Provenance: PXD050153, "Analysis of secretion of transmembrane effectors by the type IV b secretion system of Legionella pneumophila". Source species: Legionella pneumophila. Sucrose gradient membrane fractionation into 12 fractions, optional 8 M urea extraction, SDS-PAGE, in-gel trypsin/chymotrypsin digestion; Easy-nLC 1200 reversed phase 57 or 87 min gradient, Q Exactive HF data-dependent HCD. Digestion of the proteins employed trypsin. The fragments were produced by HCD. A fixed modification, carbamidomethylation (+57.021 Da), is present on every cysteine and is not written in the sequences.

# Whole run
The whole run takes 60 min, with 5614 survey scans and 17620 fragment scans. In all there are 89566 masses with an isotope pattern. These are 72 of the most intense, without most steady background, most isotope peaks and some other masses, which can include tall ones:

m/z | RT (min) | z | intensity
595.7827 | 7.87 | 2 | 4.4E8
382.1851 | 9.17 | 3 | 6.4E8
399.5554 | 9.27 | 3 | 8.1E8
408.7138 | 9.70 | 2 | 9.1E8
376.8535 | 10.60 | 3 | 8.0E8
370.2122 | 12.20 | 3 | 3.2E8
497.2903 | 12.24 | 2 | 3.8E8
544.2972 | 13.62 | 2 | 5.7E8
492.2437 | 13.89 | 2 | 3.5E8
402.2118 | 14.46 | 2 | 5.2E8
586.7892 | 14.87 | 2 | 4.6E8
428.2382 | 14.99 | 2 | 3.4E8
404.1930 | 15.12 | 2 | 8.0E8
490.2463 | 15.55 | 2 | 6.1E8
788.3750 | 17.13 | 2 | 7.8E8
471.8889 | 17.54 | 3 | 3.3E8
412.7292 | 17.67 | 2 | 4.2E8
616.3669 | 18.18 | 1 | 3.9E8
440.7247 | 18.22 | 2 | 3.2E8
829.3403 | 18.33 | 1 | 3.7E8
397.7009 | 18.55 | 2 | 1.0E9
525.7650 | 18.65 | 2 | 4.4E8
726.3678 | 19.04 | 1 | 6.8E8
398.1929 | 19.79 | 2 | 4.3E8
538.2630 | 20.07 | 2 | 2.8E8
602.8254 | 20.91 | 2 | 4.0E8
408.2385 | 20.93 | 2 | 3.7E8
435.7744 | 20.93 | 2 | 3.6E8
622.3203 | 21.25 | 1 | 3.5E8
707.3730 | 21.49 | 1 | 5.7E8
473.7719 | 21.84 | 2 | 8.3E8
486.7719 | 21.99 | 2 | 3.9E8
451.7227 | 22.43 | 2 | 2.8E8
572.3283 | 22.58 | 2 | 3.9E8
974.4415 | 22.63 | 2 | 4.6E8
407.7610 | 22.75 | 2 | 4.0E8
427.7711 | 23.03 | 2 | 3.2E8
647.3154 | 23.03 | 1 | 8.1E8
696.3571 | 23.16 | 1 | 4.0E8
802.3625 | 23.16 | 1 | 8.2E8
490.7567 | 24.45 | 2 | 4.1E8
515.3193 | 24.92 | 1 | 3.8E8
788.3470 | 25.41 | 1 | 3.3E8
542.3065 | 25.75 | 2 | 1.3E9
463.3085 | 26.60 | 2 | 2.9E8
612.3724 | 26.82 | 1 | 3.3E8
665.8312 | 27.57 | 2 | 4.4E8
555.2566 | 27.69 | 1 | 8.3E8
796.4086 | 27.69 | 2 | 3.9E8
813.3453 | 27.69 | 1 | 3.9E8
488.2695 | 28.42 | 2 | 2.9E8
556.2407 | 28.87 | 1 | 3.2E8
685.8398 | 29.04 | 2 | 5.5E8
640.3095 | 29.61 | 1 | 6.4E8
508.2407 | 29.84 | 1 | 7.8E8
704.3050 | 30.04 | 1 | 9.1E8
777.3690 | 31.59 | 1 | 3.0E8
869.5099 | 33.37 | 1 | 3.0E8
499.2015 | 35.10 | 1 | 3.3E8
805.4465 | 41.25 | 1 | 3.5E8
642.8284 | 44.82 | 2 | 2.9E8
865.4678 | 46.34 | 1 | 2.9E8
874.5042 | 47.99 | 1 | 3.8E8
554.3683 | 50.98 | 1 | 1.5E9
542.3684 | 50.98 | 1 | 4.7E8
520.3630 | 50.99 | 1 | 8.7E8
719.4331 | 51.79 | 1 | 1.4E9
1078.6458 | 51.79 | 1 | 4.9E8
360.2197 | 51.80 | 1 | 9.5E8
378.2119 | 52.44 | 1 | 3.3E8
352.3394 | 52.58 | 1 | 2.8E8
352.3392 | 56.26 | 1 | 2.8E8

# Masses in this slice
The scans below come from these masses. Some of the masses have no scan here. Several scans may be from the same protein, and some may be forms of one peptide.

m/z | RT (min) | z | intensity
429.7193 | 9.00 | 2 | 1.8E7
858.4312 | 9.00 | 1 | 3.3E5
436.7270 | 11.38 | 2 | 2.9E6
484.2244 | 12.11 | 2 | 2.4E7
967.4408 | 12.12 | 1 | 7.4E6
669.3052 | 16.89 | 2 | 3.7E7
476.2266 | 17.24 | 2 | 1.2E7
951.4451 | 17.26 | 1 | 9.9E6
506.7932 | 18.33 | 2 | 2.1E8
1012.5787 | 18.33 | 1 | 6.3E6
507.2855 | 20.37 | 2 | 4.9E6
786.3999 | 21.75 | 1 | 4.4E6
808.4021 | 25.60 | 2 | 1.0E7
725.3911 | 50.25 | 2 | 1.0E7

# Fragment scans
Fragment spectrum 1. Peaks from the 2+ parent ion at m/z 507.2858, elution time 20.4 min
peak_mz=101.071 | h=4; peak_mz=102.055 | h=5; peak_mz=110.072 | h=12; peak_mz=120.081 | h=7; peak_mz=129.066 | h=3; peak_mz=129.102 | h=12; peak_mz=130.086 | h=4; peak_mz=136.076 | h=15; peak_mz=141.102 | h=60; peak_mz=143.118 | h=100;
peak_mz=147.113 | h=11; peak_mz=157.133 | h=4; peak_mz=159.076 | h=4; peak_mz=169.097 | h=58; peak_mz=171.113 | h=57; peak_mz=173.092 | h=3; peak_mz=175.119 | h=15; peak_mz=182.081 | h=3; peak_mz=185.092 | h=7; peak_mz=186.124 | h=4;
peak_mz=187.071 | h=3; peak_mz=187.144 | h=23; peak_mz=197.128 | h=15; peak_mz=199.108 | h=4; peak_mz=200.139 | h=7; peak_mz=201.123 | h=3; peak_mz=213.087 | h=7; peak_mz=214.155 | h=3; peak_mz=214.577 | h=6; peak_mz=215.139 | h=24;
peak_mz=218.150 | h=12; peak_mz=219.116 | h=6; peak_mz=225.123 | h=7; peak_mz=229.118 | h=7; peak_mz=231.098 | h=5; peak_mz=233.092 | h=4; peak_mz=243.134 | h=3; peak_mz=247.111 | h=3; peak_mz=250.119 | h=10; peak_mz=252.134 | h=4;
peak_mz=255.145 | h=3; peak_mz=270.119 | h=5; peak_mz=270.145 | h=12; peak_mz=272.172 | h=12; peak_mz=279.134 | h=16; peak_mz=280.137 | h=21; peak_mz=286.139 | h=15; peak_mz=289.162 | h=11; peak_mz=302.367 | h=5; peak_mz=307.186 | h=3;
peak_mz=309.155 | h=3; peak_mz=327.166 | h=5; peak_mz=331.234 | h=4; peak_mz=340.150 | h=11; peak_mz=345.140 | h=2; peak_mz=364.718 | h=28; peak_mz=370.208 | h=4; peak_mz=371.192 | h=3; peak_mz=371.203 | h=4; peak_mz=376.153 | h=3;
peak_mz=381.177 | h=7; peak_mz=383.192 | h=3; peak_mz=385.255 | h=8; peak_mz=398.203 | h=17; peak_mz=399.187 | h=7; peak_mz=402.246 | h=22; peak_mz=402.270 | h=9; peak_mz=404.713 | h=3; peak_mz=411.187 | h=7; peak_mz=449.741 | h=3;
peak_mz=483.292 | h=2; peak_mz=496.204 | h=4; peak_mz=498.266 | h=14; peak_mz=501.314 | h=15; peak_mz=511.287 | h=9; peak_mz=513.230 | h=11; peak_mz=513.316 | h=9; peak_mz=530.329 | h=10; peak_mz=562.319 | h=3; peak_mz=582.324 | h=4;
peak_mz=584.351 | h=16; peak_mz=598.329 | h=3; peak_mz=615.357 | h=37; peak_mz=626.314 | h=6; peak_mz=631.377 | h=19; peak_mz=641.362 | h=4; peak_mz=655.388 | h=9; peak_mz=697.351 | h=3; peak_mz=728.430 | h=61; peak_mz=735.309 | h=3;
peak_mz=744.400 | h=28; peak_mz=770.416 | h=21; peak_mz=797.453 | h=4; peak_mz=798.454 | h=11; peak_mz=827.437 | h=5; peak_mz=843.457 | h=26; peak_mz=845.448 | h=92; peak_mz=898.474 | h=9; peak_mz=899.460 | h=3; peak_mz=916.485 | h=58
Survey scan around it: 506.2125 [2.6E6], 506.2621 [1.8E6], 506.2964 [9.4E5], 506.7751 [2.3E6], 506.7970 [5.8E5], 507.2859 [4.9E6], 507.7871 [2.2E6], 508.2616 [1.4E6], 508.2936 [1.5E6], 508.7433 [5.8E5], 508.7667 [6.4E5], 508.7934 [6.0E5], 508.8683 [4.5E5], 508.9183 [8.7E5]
Rank 1: GLN[Deamidated]PTQAIAK, 0.99
Protein: Succinate dehydrogenase iron-sulfur subunit (JBJ86_08280, A0AAN5PJA6)
Labelled peaks: 147.113 = y1 +K, 218.150 = y2 +A, 331.234 = y3 +I, 402.270 = y4 +A, 530.329 = y5 +Q, 631.377 = y6 +T, 728.430 = y7 +P, 364.718 = y7++, 843.457 = y8 +N[Deamidated], 171.113 = b2 +GL, 286.139 = b3 +N[Deamidated], 383.192 = b4 +P, 129.102 = y1-H2O, 130.086 = y1-NH3, 200.139 = y2-H2O, 201.123 = y2-NH3, 307.186 = y6-H2O++, 143.118 = a2, 309.155 = int PTQ-H2O, 327.166 = int PTQ, 398.203 = int PTQA, 511.287 = int PTQAI, 582.324 = int PTQAIA, 101.071 = immonium Q

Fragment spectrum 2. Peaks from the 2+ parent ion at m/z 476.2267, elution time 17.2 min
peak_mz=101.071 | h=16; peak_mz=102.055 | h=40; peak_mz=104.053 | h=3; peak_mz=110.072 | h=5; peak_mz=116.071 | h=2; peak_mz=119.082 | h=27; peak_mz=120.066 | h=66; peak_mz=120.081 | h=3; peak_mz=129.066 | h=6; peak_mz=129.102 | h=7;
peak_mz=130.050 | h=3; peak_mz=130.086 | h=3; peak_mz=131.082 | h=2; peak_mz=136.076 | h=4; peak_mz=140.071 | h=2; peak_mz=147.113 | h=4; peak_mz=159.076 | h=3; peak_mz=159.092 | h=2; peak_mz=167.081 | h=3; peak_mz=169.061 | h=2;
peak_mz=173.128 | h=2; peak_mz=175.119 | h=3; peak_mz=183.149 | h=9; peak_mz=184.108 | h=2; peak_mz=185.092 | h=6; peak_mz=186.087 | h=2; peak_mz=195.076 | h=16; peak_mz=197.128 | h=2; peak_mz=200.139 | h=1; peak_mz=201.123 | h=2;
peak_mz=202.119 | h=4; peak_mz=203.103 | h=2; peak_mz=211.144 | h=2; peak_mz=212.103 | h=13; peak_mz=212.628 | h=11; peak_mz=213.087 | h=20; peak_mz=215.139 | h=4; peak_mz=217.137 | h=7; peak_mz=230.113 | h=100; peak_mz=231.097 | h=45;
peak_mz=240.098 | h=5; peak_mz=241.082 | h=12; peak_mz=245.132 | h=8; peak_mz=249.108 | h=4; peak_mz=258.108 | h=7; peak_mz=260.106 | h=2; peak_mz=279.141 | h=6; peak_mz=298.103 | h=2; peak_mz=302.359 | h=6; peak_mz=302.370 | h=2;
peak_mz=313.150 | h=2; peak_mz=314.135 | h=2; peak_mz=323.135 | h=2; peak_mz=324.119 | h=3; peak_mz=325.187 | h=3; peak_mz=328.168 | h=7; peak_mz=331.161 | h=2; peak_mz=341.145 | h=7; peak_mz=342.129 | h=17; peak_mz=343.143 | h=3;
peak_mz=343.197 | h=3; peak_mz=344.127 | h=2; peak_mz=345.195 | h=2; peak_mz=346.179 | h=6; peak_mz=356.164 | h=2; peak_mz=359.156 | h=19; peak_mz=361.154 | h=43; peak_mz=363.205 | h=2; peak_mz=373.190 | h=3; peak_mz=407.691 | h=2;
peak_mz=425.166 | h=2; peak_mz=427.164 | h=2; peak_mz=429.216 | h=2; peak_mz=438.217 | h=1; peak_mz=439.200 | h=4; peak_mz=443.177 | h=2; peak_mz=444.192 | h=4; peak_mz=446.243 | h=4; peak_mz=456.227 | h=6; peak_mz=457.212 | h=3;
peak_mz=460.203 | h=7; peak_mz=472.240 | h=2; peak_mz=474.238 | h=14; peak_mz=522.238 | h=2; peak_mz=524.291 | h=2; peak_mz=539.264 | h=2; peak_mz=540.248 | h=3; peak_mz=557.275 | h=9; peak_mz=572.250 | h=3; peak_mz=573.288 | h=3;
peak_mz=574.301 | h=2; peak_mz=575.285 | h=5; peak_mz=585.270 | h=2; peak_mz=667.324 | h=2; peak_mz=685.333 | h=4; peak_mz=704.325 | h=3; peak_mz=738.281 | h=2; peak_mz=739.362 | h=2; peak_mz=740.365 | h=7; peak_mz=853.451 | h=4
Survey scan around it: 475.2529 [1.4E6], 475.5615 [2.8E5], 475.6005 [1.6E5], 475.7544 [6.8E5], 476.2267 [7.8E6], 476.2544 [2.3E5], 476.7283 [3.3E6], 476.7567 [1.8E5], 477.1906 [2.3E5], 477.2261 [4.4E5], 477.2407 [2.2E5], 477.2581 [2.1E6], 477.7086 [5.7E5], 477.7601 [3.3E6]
Rank 1: TQMLTQET, 0.99
Protein: Succinate dehydrogenase iron-sulfur subunit (JBJ86_08280, A0AAN5PJA6)
Labelled peaks: 120.066 = y1 +T, 249.108 = y2 +E, 230.113 = b2 +TQ, 361.154 = b3 +M, 474.238 = b4 +L, 575.285 = b5 +T, 102.055 = y1-H2O, 231.097 = y2-H2O, 359.156 = y3-H2O, 460.203 = y4-H2O, 573.288 = y5-H2O, 704.325 = y6-H2O, 212.103 = b2-H2O, 213.087 = b2-NH3, 343.143 = b3-H2O, 344.127 = b3-NH3, 456.227 = b4-H2O, 457.212 = b4-NH3, 557.275 = b5-H2O, 685.333 = b6-H2O, 202.119 = a2, 446.243 = a4, 197.128 = int LT-H2O, 215.139 = int LT, 217.137 = int ML-CO, 240.098 = int QE-H2O, 245.132 = int ML, 258.108 = int QE, 260.106 = int QM, 325.187 = int LTQ-H2O, 328.168 = int MLT-H2O, 343.197 = int LTQ, 346.179 = int MLT, 373.190 = int QML, 472.240 = int LTQE, 101.071 = immonium Q, 104.053 = immonium M

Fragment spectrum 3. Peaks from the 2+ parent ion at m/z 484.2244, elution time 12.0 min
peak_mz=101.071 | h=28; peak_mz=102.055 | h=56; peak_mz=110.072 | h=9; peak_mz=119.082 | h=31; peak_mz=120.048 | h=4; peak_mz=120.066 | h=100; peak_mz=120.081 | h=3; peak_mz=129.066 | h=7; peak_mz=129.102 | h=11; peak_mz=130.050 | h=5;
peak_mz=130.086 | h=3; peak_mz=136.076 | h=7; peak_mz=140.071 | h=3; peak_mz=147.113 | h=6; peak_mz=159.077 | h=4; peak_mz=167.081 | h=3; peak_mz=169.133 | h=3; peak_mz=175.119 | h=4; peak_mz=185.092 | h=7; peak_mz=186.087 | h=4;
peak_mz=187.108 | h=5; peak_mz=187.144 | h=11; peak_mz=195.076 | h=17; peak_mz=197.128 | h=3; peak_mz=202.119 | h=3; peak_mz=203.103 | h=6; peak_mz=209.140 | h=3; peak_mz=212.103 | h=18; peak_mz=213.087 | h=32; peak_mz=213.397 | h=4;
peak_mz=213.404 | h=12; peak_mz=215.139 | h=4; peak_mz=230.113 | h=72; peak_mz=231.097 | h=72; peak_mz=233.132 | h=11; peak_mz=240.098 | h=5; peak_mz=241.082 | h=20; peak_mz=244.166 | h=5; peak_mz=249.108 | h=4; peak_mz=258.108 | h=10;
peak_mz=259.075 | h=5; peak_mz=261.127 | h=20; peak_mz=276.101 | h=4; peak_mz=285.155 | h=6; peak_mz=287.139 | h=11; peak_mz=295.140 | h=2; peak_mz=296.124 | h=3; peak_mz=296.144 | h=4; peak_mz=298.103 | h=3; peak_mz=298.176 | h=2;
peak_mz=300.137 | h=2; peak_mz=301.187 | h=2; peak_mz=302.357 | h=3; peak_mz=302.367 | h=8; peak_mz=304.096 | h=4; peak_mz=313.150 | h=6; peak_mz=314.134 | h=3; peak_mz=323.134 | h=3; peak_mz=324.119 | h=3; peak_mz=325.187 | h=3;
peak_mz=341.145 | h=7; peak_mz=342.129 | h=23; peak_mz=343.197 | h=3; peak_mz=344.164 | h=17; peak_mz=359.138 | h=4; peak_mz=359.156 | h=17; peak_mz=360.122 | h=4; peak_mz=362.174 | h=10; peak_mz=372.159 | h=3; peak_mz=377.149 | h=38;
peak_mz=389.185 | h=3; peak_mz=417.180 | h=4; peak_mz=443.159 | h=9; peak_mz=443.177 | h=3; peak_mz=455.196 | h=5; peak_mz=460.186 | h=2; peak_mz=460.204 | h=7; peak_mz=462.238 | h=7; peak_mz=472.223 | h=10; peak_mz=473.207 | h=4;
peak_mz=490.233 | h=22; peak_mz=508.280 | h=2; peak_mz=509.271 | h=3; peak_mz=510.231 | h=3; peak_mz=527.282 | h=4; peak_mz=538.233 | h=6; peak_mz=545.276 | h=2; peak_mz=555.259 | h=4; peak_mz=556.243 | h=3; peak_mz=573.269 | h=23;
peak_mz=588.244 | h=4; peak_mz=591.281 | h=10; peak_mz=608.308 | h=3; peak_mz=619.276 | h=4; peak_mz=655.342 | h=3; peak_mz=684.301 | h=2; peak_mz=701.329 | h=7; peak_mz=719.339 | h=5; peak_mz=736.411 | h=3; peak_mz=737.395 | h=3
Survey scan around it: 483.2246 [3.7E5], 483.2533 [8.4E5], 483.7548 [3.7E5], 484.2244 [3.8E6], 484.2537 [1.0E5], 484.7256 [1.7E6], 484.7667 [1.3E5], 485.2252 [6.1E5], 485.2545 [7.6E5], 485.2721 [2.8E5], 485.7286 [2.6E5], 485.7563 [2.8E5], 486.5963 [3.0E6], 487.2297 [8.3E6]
Relative to scan 2, this peptide measures about 16.00 Da heavier. The peaks in common include scan 2's b2, y1 and y2. Shifted by that mass: scan 2's b3 to 377.149, b4 to 490.233, b5 to 591.281.
Rank 1: TQM[Oxidation]LTQET, 0.99
Protein: Succinate dehydrogenase iron-sulfur subunit (JBJ86_08280, A0AAN5PJA6)
Labelled peaks: 120.066 = y1 +T, 249.108 = y2 +E, 230.113 = b2 +TQ, 377.149 = b3 +M[Oxidation], 490.233 = b4 +L, 591.281 = b5 +T, 719.339 = b6 +Q, 102.055 = y1-H2O, 231.097 = y2-H2O, 359.156 = y3-H2O, 460.204 = y4-H2O, 212.103 = b2-H2O, 213.087 = b2-NH3, 313.150 = b3-CH4SO, 359.138 = b3-H2O, 360.122 = b3-NH3, 472.223 = b4-H2O, 473.207 = b4-NH3, 527.282 = b5-CH4SO, 573.269 = b5-H2O, 655.342 = b6-CH4SO, 701.329 = b6-H2O, 202.119 = a2, 462.238 = a4, 187.144 = int LT-CO, 197.128 = int LT-H2O, 215.139 = int LT, 233.132 = int M[Oxidation]L-CO, 240.098 = int QE-H2O, 258.108 = int QE, 261.127 = int M[Oxidation]L, 276.101 = int QM[Oxidation], 325.187 = int LTQ-H2O, 343.197 = int LTQ, 344.164 = int M[Oxidation]LT-H2O, 362.174 = int M[Oxidation]LT, 389.185 = int QM[Oxidation]L, 101.071 = immonium Q

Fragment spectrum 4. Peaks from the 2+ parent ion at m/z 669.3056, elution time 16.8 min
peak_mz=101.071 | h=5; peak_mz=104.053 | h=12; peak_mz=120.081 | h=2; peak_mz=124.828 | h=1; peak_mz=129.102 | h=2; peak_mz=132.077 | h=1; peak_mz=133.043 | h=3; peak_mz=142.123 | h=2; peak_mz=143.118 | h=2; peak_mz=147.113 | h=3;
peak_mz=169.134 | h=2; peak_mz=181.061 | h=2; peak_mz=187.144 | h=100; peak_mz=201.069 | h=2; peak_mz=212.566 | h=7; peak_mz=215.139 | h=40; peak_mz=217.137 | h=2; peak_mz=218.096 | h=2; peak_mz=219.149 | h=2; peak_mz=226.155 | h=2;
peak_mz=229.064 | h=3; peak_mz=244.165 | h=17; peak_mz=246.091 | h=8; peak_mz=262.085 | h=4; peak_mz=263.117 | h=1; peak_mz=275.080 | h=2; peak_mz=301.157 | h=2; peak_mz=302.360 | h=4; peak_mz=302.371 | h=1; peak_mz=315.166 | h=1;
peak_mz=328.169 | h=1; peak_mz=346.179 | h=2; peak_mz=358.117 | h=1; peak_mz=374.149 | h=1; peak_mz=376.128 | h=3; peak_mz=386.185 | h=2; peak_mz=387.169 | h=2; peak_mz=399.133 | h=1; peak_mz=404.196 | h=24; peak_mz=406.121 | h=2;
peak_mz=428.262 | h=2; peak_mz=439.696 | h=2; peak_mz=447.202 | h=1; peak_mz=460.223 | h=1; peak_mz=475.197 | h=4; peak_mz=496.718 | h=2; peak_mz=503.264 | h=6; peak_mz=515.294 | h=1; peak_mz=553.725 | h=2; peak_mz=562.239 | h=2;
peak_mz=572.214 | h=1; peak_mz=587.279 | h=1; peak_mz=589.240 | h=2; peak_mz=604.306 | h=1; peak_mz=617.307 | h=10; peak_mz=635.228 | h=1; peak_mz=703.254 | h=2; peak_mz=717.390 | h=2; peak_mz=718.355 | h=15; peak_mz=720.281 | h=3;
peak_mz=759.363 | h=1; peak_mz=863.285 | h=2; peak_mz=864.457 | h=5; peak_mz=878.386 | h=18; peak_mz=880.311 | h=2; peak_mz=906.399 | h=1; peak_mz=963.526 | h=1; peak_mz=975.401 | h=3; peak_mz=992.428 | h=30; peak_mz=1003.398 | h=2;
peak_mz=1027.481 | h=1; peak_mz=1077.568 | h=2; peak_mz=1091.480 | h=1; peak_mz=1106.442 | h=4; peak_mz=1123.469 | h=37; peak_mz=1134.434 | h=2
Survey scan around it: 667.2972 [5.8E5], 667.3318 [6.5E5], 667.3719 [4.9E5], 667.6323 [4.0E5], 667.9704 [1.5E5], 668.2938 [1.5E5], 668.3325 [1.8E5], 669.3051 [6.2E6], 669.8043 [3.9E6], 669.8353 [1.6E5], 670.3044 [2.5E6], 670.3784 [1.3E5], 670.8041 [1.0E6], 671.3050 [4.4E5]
Rank 1: TIMNCTNVCPK, 0.99
Protein: Succinate dehydrogenase iron-sulfur subunit (JBJ86_08280, A0AAN5PJA6)
Labelled peaks: 147.113 = y1 +K, 244.165 = y2 +P, 404.196 = y3 +C, 503.264 = y4 +V, 617.307 = y5 +N, 718.355 = y6 +T, 878.386 = y7 +C, 439.696 = y7++, 992.428 = y8 +N, 496.718 = y8++, 1123.469 = y9 +M, 562.239 = y9++, 215.139 = b2 +TI, 346.179 = b3 +M, 460.223 = b4 +N, 129.102 = y1-H2O, 226.155 = y2-H2O, 386.185 = y3-H2O, 387.169 = y3-NH3, 975.401 = y8-NH3, 1106.442 = y9-NH3, 553.725 = y9-NH3++, 328.169 = b3-H2O, 187.144 = a2, 218.096 = int MN-CO, 246.091 = int MN, 262.085 = int CT, 275.080 = int NC, 315.166 = int TNV, 358.117 = int NCT-H2O, 374.149 = int NVC, 376.128 = int NCT, 406.121 = int MNC, 475.197 = int CTNV, 104.053 = immonium M, 133.043 = immonium C(cam)

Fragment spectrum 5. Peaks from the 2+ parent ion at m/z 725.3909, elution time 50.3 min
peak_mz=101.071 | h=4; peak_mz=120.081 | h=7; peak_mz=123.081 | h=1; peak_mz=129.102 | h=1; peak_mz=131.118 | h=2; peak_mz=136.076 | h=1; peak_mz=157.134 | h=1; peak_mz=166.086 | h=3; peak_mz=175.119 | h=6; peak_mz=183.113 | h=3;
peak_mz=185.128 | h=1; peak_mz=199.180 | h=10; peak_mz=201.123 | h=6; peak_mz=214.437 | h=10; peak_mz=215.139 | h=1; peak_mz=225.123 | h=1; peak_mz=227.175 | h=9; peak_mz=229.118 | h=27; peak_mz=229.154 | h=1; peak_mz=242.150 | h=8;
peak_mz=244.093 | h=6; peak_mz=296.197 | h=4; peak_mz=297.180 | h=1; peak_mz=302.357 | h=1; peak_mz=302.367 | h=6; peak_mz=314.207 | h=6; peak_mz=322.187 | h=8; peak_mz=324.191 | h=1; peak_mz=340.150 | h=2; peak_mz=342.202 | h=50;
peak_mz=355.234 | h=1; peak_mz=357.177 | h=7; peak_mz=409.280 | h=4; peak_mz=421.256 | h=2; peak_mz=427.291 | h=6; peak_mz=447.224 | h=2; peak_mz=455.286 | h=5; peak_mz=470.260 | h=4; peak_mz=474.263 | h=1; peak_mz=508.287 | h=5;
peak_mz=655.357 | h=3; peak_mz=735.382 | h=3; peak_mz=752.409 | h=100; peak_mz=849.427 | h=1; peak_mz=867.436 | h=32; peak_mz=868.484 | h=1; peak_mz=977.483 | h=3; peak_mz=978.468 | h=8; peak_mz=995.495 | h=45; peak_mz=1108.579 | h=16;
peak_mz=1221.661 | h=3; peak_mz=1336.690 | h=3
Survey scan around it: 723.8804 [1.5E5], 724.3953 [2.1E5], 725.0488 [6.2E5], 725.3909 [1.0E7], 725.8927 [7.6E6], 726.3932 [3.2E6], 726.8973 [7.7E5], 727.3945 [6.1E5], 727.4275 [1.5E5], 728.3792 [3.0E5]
Rank 1: LDLLQDPFSVFR, 0.99
Protein: Succinate dehydrogenase iron-sulfur subunit (JBJ86_08280, A0AAN5PJA6)
Labelled peaks: 175.119 = y1 +R, 322.187 = y2 +F, 421.256 = y3 +V, 508.287 = y4 +S, 655.357 = y5 +F, 752.409 = y6 +P, 867.436 = y7 +D, 995.495 = y8 +Q, 1108.579 = y9 +L, 1221.661 = y10 +L, 1336.690 = y11 +D, 229.118 = b2 +LD, 342.202 = b3 +L, 455.286 = b4 +L, 735.382 = y6-NH3, 849.427 = y7-H2O, 977.483 = y8-H2O, 978.468 = y8-NH3, 324.191 = b3-H2O, 201.123 = a2, 314.207 = a3, 427.291 = a4, 199.180 = int LL-CO, 227.175 = int LL, 242.150 = int LQ, 244.093 = int QD, 355.234 = int LLQ, 357.177 = int LQD, 470.260 = int DLLQ, 101.071 = immonium Q, 120.081 = immonium F

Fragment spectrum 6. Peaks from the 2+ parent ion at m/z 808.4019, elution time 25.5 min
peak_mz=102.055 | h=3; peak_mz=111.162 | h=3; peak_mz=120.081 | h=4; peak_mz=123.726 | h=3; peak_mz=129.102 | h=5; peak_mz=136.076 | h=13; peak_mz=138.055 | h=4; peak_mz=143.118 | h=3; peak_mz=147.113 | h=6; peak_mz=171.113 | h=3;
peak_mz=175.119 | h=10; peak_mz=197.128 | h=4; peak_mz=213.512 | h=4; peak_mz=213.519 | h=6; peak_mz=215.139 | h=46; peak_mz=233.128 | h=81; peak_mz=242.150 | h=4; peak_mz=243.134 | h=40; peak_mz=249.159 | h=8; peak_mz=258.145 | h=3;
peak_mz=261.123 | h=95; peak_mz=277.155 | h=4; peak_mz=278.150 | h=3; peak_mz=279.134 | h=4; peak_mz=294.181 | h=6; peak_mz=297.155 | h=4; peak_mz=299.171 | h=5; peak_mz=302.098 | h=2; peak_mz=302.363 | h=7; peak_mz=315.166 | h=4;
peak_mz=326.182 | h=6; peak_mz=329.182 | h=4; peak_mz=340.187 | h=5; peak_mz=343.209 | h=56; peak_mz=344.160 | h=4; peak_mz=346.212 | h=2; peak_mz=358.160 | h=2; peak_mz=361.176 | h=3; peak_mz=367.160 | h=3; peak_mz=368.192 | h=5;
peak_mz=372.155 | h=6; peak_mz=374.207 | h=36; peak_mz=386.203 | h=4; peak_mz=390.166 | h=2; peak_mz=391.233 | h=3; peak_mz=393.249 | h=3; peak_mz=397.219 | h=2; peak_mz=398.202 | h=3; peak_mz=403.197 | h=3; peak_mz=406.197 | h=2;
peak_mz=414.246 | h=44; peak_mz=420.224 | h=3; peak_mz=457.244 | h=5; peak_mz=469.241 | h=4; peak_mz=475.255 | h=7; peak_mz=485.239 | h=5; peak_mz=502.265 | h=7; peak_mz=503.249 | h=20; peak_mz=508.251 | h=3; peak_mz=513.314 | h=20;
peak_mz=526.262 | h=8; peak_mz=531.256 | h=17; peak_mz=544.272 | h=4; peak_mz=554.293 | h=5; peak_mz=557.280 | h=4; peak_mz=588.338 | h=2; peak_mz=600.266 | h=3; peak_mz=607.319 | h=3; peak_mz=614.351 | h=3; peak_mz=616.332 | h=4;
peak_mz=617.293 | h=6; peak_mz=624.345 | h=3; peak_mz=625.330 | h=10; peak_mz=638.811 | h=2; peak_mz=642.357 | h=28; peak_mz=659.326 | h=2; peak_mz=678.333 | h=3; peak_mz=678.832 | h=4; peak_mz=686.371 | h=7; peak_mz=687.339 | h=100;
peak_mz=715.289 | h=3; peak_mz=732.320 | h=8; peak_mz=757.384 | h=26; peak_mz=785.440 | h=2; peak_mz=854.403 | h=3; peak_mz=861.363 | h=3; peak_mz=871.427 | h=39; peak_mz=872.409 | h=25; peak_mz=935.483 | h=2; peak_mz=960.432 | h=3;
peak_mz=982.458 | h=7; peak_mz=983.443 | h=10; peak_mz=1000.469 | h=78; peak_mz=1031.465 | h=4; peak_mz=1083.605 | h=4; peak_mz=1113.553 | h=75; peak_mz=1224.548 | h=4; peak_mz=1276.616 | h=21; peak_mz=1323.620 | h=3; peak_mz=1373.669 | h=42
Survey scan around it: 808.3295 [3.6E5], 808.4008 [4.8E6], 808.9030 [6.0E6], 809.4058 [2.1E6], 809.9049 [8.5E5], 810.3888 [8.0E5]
Rank 1: IEPYLQ[Deamidated]NDEVAPAR, 0.90; IEPYLQN[Deamidated]DEVAPAR, 0.10
Protein: Succinate dehydrogenase iron-sulfur subunit (JBJ86_08280, A0AAN5PJA6)
Labelled peaks (best match): 175.119 = y1 +R, 343.209 = y3 +PA, 414.246 = y4 +A, 513.314 = y5 +V, 642.357 = y6 +E, 757.384 = y7 +D, 871.427 = y8 +N, 1000.469 = y9 +Q[Deamidated], 1113.553 = y10 +L, 557.280 = y10++, 1276.616 = y11 +Y, 638.811 = y11++, 1373.669 = y12 +P, 687.339 = y12++, 243.134 = b2 +IE, 340.187 = b3 +P, 503.249 = b4 +Y, 616.332 = b5 +L, 326.182 = y3-NH3, 397.219 = y4-NH3, 624.345 = y6-H2O, 625.330 = y6-NH3, 854.403 = y8-NH3, 982.458 = y9-H2O, 983.443 = y9-NH3, 678.333 = y12-H2O++, 485.239 = b4-H2O, 215.139 = a2, 475.255 = a4, 588.338 = a5, 143.118 = int VA-CO, 171.113 = int VA, 233.128 = int PY-CO, 249.159 = int YL-CO, 261.123 = int PY, 277.155 = int YL, 372.155 = int EPY-H2O, 374.207 = int PYL, 390.166 = int EPY, 406.197 = int YLQ[Deamidated], 617.293 = int PYLQ[Deamidated]N, 732.320 = int PYLQ[Deamidated]ND, 102.055 = immonium E, 136.076 = immonium Y, 678.832 = y12-H2O++ iso1

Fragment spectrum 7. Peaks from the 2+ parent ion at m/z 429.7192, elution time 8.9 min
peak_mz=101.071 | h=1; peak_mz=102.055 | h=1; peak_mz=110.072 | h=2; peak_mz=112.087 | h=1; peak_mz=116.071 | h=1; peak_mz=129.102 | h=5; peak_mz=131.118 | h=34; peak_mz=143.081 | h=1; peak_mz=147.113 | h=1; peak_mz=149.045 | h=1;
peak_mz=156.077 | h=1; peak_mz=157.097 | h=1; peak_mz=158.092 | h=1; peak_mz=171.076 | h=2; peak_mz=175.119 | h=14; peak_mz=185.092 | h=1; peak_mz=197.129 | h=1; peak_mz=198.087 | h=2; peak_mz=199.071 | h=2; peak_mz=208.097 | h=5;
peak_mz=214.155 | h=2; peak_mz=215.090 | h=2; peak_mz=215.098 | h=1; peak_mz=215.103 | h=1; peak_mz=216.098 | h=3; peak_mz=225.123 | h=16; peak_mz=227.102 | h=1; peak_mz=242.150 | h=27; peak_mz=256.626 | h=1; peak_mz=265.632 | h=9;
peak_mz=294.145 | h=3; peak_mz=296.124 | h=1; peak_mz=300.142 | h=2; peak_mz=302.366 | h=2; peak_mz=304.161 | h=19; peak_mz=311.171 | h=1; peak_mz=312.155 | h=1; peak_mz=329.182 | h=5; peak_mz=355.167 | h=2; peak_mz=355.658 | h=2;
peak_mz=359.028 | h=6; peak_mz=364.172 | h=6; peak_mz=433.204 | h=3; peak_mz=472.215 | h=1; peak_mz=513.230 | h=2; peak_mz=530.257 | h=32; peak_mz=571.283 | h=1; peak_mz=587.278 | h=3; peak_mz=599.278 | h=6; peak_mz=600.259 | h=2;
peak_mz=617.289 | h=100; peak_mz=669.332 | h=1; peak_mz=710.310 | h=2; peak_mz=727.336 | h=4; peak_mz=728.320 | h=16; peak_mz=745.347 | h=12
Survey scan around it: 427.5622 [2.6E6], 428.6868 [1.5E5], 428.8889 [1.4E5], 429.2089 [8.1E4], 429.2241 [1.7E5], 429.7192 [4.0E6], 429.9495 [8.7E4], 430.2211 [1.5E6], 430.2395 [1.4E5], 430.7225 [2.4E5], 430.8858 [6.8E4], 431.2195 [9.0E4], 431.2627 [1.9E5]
Rank 1: LQSPEER, 0.99
Protein: Succinate dehydrogenase iron-sulfur subunit (JBJ86_08280, A0AAN5PJA6)
Labelled peaks: 175.119 = y1 +R, 304.161 = y2 +E, 433.204 = y3 +E, 530.257 = y4 +P, 265.632 = y4++, 617.289 = y5 +S, 745.347 = y6 +Q, 242.150 = b2 +LQ, 329.182 = b3 +S, 158.092 = y1-NH3, 513.230 = y4-NH3, 256.626 = y4-H2O++, 599.278 = y5-H2O, 600.259 = y5-NH3, 300.142 = y5-H2O++, 727.336 = y6-H2O, 728.320 = y6-NH3, 364.172 = y6-H2O++, 225.123 = b2-NH3, 311.171 = b3-H2O, 312.155 = b3-NH3, 214.155 = a2, 157.097 = int SP-CO, 185.092 = int SP, 198.087 = int QS-H2O, 216.098 = int QS, 227.102 = int PE, 101.071 = immonium Q, 102.055 = immonium E, 112.087 = immonium R-NH3

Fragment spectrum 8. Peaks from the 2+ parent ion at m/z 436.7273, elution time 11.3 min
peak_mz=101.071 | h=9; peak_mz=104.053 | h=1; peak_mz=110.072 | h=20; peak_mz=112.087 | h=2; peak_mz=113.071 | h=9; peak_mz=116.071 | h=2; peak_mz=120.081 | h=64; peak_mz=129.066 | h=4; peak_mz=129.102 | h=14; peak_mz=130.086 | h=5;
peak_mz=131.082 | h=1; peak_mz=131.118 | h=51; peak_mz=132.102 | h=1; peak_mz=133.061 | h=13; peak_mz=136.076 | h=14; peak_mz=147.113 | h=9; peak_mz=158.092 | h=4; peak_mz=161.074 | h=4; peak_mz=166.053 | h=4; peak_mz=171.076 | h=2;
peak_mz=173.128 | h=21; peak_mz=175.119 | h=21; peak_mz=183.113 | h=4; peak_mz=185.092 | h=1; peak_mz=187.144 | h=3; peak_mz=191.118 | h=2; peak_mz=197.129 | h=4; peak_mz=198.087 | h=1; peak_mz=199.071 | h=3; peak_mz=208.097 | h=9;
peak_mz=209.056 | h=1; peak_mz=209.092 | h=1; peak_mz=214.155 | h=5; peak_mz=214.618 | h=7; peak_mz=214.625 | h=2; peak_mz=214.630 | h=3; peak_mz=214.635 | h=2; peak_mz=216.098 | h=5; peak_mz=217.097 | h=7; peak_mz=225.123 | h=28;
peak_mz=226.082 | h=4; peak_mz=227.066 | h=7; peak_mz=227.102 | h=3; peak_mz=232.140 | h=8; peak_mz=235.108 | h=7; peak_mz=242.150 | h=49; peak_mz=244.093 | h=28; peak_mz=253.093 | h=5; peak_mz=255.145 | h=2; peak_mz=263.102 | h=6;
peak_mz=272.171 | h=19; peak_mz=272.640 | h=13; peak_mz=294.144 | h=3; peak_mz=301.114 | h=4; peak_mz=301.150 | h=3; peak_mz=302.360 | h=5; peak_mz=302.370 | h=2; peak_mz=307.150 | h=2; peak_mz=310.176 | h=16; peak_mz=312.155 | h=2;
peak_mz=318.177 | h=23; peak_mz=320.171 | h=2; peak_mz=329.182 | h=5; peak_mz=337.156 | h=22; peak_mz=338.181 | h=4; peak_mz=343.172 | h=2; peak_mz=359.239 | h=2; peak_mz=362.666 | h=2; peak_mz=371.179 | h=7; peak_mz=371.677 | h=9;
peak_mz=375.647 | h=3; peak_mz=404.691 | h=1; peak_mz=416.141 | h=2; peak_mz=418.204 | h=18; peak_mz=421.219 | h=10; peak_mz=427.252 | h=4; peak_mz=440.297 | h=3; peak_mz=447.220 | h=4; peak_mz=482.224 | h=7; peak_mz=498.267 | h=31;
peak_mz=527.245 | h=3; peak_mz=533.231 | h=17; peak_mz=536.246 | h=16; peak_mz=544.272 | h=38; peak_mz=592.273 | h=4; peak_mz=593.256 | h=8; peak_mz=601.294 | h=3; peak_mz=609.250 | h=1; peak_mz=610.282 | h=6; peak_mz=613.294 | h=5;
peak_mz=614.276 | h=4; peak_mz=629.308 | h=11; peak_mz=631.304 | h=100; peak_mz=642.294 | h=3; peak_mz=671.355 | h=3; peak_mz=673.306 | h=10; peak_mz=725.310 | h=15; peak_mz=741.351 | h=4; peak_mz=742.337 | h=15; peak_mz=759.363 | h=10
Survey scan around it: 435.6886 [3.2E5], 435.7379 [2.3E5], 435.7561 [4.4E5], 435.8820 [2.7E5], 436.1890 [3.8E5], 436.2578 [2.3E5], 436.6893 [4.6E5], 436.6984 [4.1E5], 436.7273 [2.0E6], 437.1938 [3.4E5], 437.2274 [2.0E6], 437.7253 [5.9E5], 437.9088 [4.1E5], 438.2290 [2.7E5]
Relative to scan 7, the neutral mass is about 14.02 Da heavier. Shared peaks include scan 7's b2, b3 and y1. Shifted by that mass, divided by the ion's charge: that scan's y2 to 318.177, y3 to 447.220, y4 to 544.272, y4++ to 272.640, y5 to 631.304.
Rank 1: LQSPEE[Methyl]R, 0.90
Protein: Succinate dehydrogenase iron-sulfur subunit (JBJ86_08280, A0AAN5PJA6)
Labelled peaks: 175.119 = y1 +R, 318.177 = y2 +E[Methyl], 447.220 = y3 +E, 544.272 = y4 +P, 272.640 = y4++, 631.304 = y5 +S, 759.363 = y6 +Q, 242.150 = b2 +LQ, 329.182 = b3 +S, 158.092 = y1-NH3, 301.150 = y2-NH3, 527.245 = y4-NH3, 613.294 = y5-H2O, 614.276 = y5-NH3, 307.150 = y5-H2O++, 741.351 = y6-H2O, 742.337 = y6-NH3, 371.179 = y6-H2O++, 225.123 = b2-NH3, 312.155 = b3-NH3, 214.155 = a2, 101.071 = immonium Q, 112.087 = immonium R-NH3

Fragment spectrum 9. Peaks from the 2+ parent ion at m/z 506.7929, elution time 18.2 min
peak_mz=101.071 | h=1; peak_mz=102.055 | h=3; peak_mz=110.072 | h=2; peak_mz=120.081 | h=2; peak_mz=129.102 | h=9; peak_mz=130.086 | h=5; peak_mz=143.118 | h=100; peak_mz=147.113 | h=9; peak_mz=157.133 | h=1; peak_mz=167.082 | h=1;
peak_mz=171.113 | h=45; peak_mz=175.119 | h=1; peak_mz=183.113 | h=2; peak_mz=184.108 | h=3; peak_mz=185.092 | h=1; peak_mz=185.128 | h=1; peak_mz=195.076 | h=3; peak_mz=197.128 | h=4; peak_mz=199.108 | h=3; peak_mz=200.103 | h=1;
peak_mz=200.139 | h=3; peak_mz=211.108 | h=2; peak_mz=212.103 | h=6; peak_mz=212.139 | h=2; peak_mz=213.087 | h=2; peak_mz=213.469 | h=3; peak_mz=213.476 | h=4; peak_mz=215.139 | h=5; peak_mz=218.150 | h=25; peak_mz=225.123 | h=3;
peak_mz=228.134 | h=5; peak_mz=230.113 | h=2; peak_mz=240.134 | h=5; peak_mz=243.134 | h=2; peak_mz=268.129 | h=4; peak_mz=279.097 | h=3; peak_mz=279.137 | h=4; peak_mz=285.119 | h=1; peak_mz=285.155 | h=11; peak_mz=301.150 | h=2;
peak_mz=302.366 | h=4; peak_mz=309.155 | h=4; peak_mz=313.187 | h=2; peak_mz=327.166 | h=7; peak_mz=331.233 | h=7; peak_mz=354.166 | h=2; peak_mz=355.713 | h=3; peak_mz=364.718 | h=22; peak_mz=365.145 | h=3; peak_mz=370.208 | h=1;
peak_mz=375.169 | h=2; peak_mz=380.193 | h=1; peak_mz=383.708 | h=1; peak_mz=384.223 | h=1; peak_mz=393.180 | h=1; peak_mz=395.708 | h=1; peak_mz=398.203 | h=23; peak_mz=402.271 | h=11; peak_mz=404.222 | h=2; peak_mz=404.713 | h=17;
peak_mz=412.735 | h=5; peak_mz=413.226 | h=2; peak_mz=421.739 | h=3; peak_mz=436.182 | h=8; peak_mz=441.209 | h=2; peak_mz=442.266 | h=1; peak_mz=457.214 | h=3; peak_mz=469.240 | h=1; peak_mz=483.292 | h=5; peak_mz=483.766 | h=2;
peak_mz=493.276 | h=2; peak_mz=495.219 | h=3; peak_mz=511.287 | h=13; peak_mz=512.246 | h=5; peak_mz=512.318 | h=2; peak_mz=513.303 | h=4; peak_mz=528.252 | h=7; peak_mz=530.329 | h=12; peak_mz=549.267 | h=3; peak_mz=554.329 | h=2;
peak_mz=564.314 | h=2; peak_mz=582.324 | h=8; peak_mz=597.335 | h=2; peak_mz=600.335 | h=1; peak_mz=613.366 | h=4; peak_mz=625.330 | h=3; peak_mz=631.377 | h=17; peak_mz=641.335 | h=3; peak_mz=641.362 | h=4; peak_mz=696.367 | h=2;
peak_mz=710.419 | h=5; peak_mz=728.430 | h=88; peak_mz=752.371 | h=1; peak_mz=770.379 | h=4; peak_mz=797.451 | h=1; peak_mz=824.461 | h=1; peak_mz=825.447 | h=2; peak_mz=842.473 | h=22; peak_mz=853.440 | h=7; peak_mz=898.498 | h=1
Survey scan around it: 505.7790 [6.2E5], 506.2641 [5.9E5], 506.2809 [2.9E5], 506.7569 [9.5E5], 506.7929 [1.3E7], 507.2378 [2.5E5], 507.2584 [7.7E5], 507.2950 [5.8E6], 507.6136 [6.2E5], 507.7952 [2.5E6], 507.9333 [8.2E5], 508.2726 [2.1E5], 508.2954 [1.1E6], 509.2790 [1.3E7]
Against scan 1, the neutral mass is about 0.99 Da lighter. Shared peaks include that scan's y1, y2, y3, y4, y5, y6, y7 and y7++. Moved by the same mass: that scan's b3 to 285.155, y8 to 842.473.
Rank 1: GLNPTQAIAK, 0.99
Protein: Succinate dehydrogenase iron-sulfur subunit (JBJ86_08280, A0AAN5PJA6)
Labelled peaks: 147.113 = y1 +K, 218.150 = y2 +A, 331.233 = y3 +I, 402.271 = y4 +A, 530.329 = y5 +Q, 631.377 = y6 +T, 728.430 = y7 +P, 364.718 = y7++, 842.473 = y8 +N, 421.739 = y8++, 171.113 = b2 +GL, 285.155 = b3 +N, 129.102 = y1-H2O, 130.086 = y1-NH3, 200.139 = y2-H2O, 513.303 = y5-NH3, 613.366 = y6-H2O, 710.419 = y7-H2O, 355.713 = y7-H2O++, 824.461 = y8-H2O, 825.447 = y8-NH3, 412.735 = y8-H2O++, 413.226 = y8-NH3++, 268.129 = b3-NH3, 143.118 = a2, 157.133 = int AI-CO, 184.108 = int NP-CO, 185.128 = int AI, 199.108 = int PT, 200.103 = int QA, 212.103 = int NP, 228.134 = int LN, 230.113 = int TQ, 301.150 = int TQA, 309.155 = int PTQ-H2O, 313.187 = int QAI, 327.166 = int PTQ, 384.223 = int QAIA, 398.203 = int PTQA, 441.209 = int NPTQ, 511.287 = int PTQAI, 582.324 = int PTQAIA, 101.071 = immonium Q

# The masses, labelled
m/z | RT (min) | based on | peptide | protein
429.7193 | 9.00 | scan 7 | LQSPEER | Succinate dehydrogenase iron-sulfur subunit (A0AAN5PJA6)
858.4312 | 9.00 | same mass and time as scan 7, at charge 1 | LQSPEER | Succinate dehydrogenase iron-sulfur subunit (A0AAN5PJA6)
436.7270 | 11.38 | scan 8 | LQSPEE[Methyl]R | Succinate dehydrogenase iron-sulfur subunit (A0AAN5PJA6)
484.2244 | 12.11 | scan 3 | TQM[Oxidation]LTQET | Succinate dehydrogenase iron-sulfur subunit (A0AAN5PJA6)
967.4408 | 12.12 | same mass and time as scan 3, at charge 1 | TQM[Oxidation]LTQET | Succinate dehydrogenase iron-sulfur subunit (A0AAN5PJA6)
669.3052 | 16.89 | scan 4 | TIMNCTNVCPK | Succinate dehydrogenase iron-sulfur subunit (A0AAN5PJA6)
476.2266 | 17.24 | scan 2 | TQMLTQET | Succinate dehydrogenase iron-sulfur subunit (A0AAN5PJA6)
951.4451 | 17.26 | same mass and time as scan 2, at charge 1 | TQMLTQET | Succinate dehydrogenase iron-sulfur subunit (A0AAN5PJA6)
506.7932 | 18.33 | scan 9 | GLNPTQAIAK | Succinate dehydrogenase iron-sulfur subunit (A0AAN5PJA6)
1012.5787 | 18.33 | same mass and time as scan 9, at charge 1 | GLNPTQAIAK | Succinate dehydrogenase iron-sulfur subunit (A0AAN5PJA6)
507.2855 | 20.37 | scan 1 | GLN[Deamidated]PTQAIAK | Succinate dehydrogenase iron-sulfur subunit (A0AAN5PJA6)
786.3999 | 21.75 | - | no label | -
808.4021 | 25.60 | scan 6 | IEPYLQ[Deamidated]NDEVAPAR (site uncertain) | Succinate dehydrogenase iron-sulfur subunit (A0AAN5PJA6)
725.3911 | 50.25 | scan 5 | LDLLQDPFSVFR | Succinate dehydrogenase iron-sulfur subunit (A0AAN5PJA6)

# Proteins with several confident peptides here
- Scans 1, 2, 3, 4, 5, 6, 7, 8 and 9: 6 peptides of Succinate dehydrogenase iron-sulfur subunit (JBJ86_08280, A0AAN5PJA6). These scans cover residues 120-133, 136-142, 196-207, 210-230 and 233-240 of its 240 residues.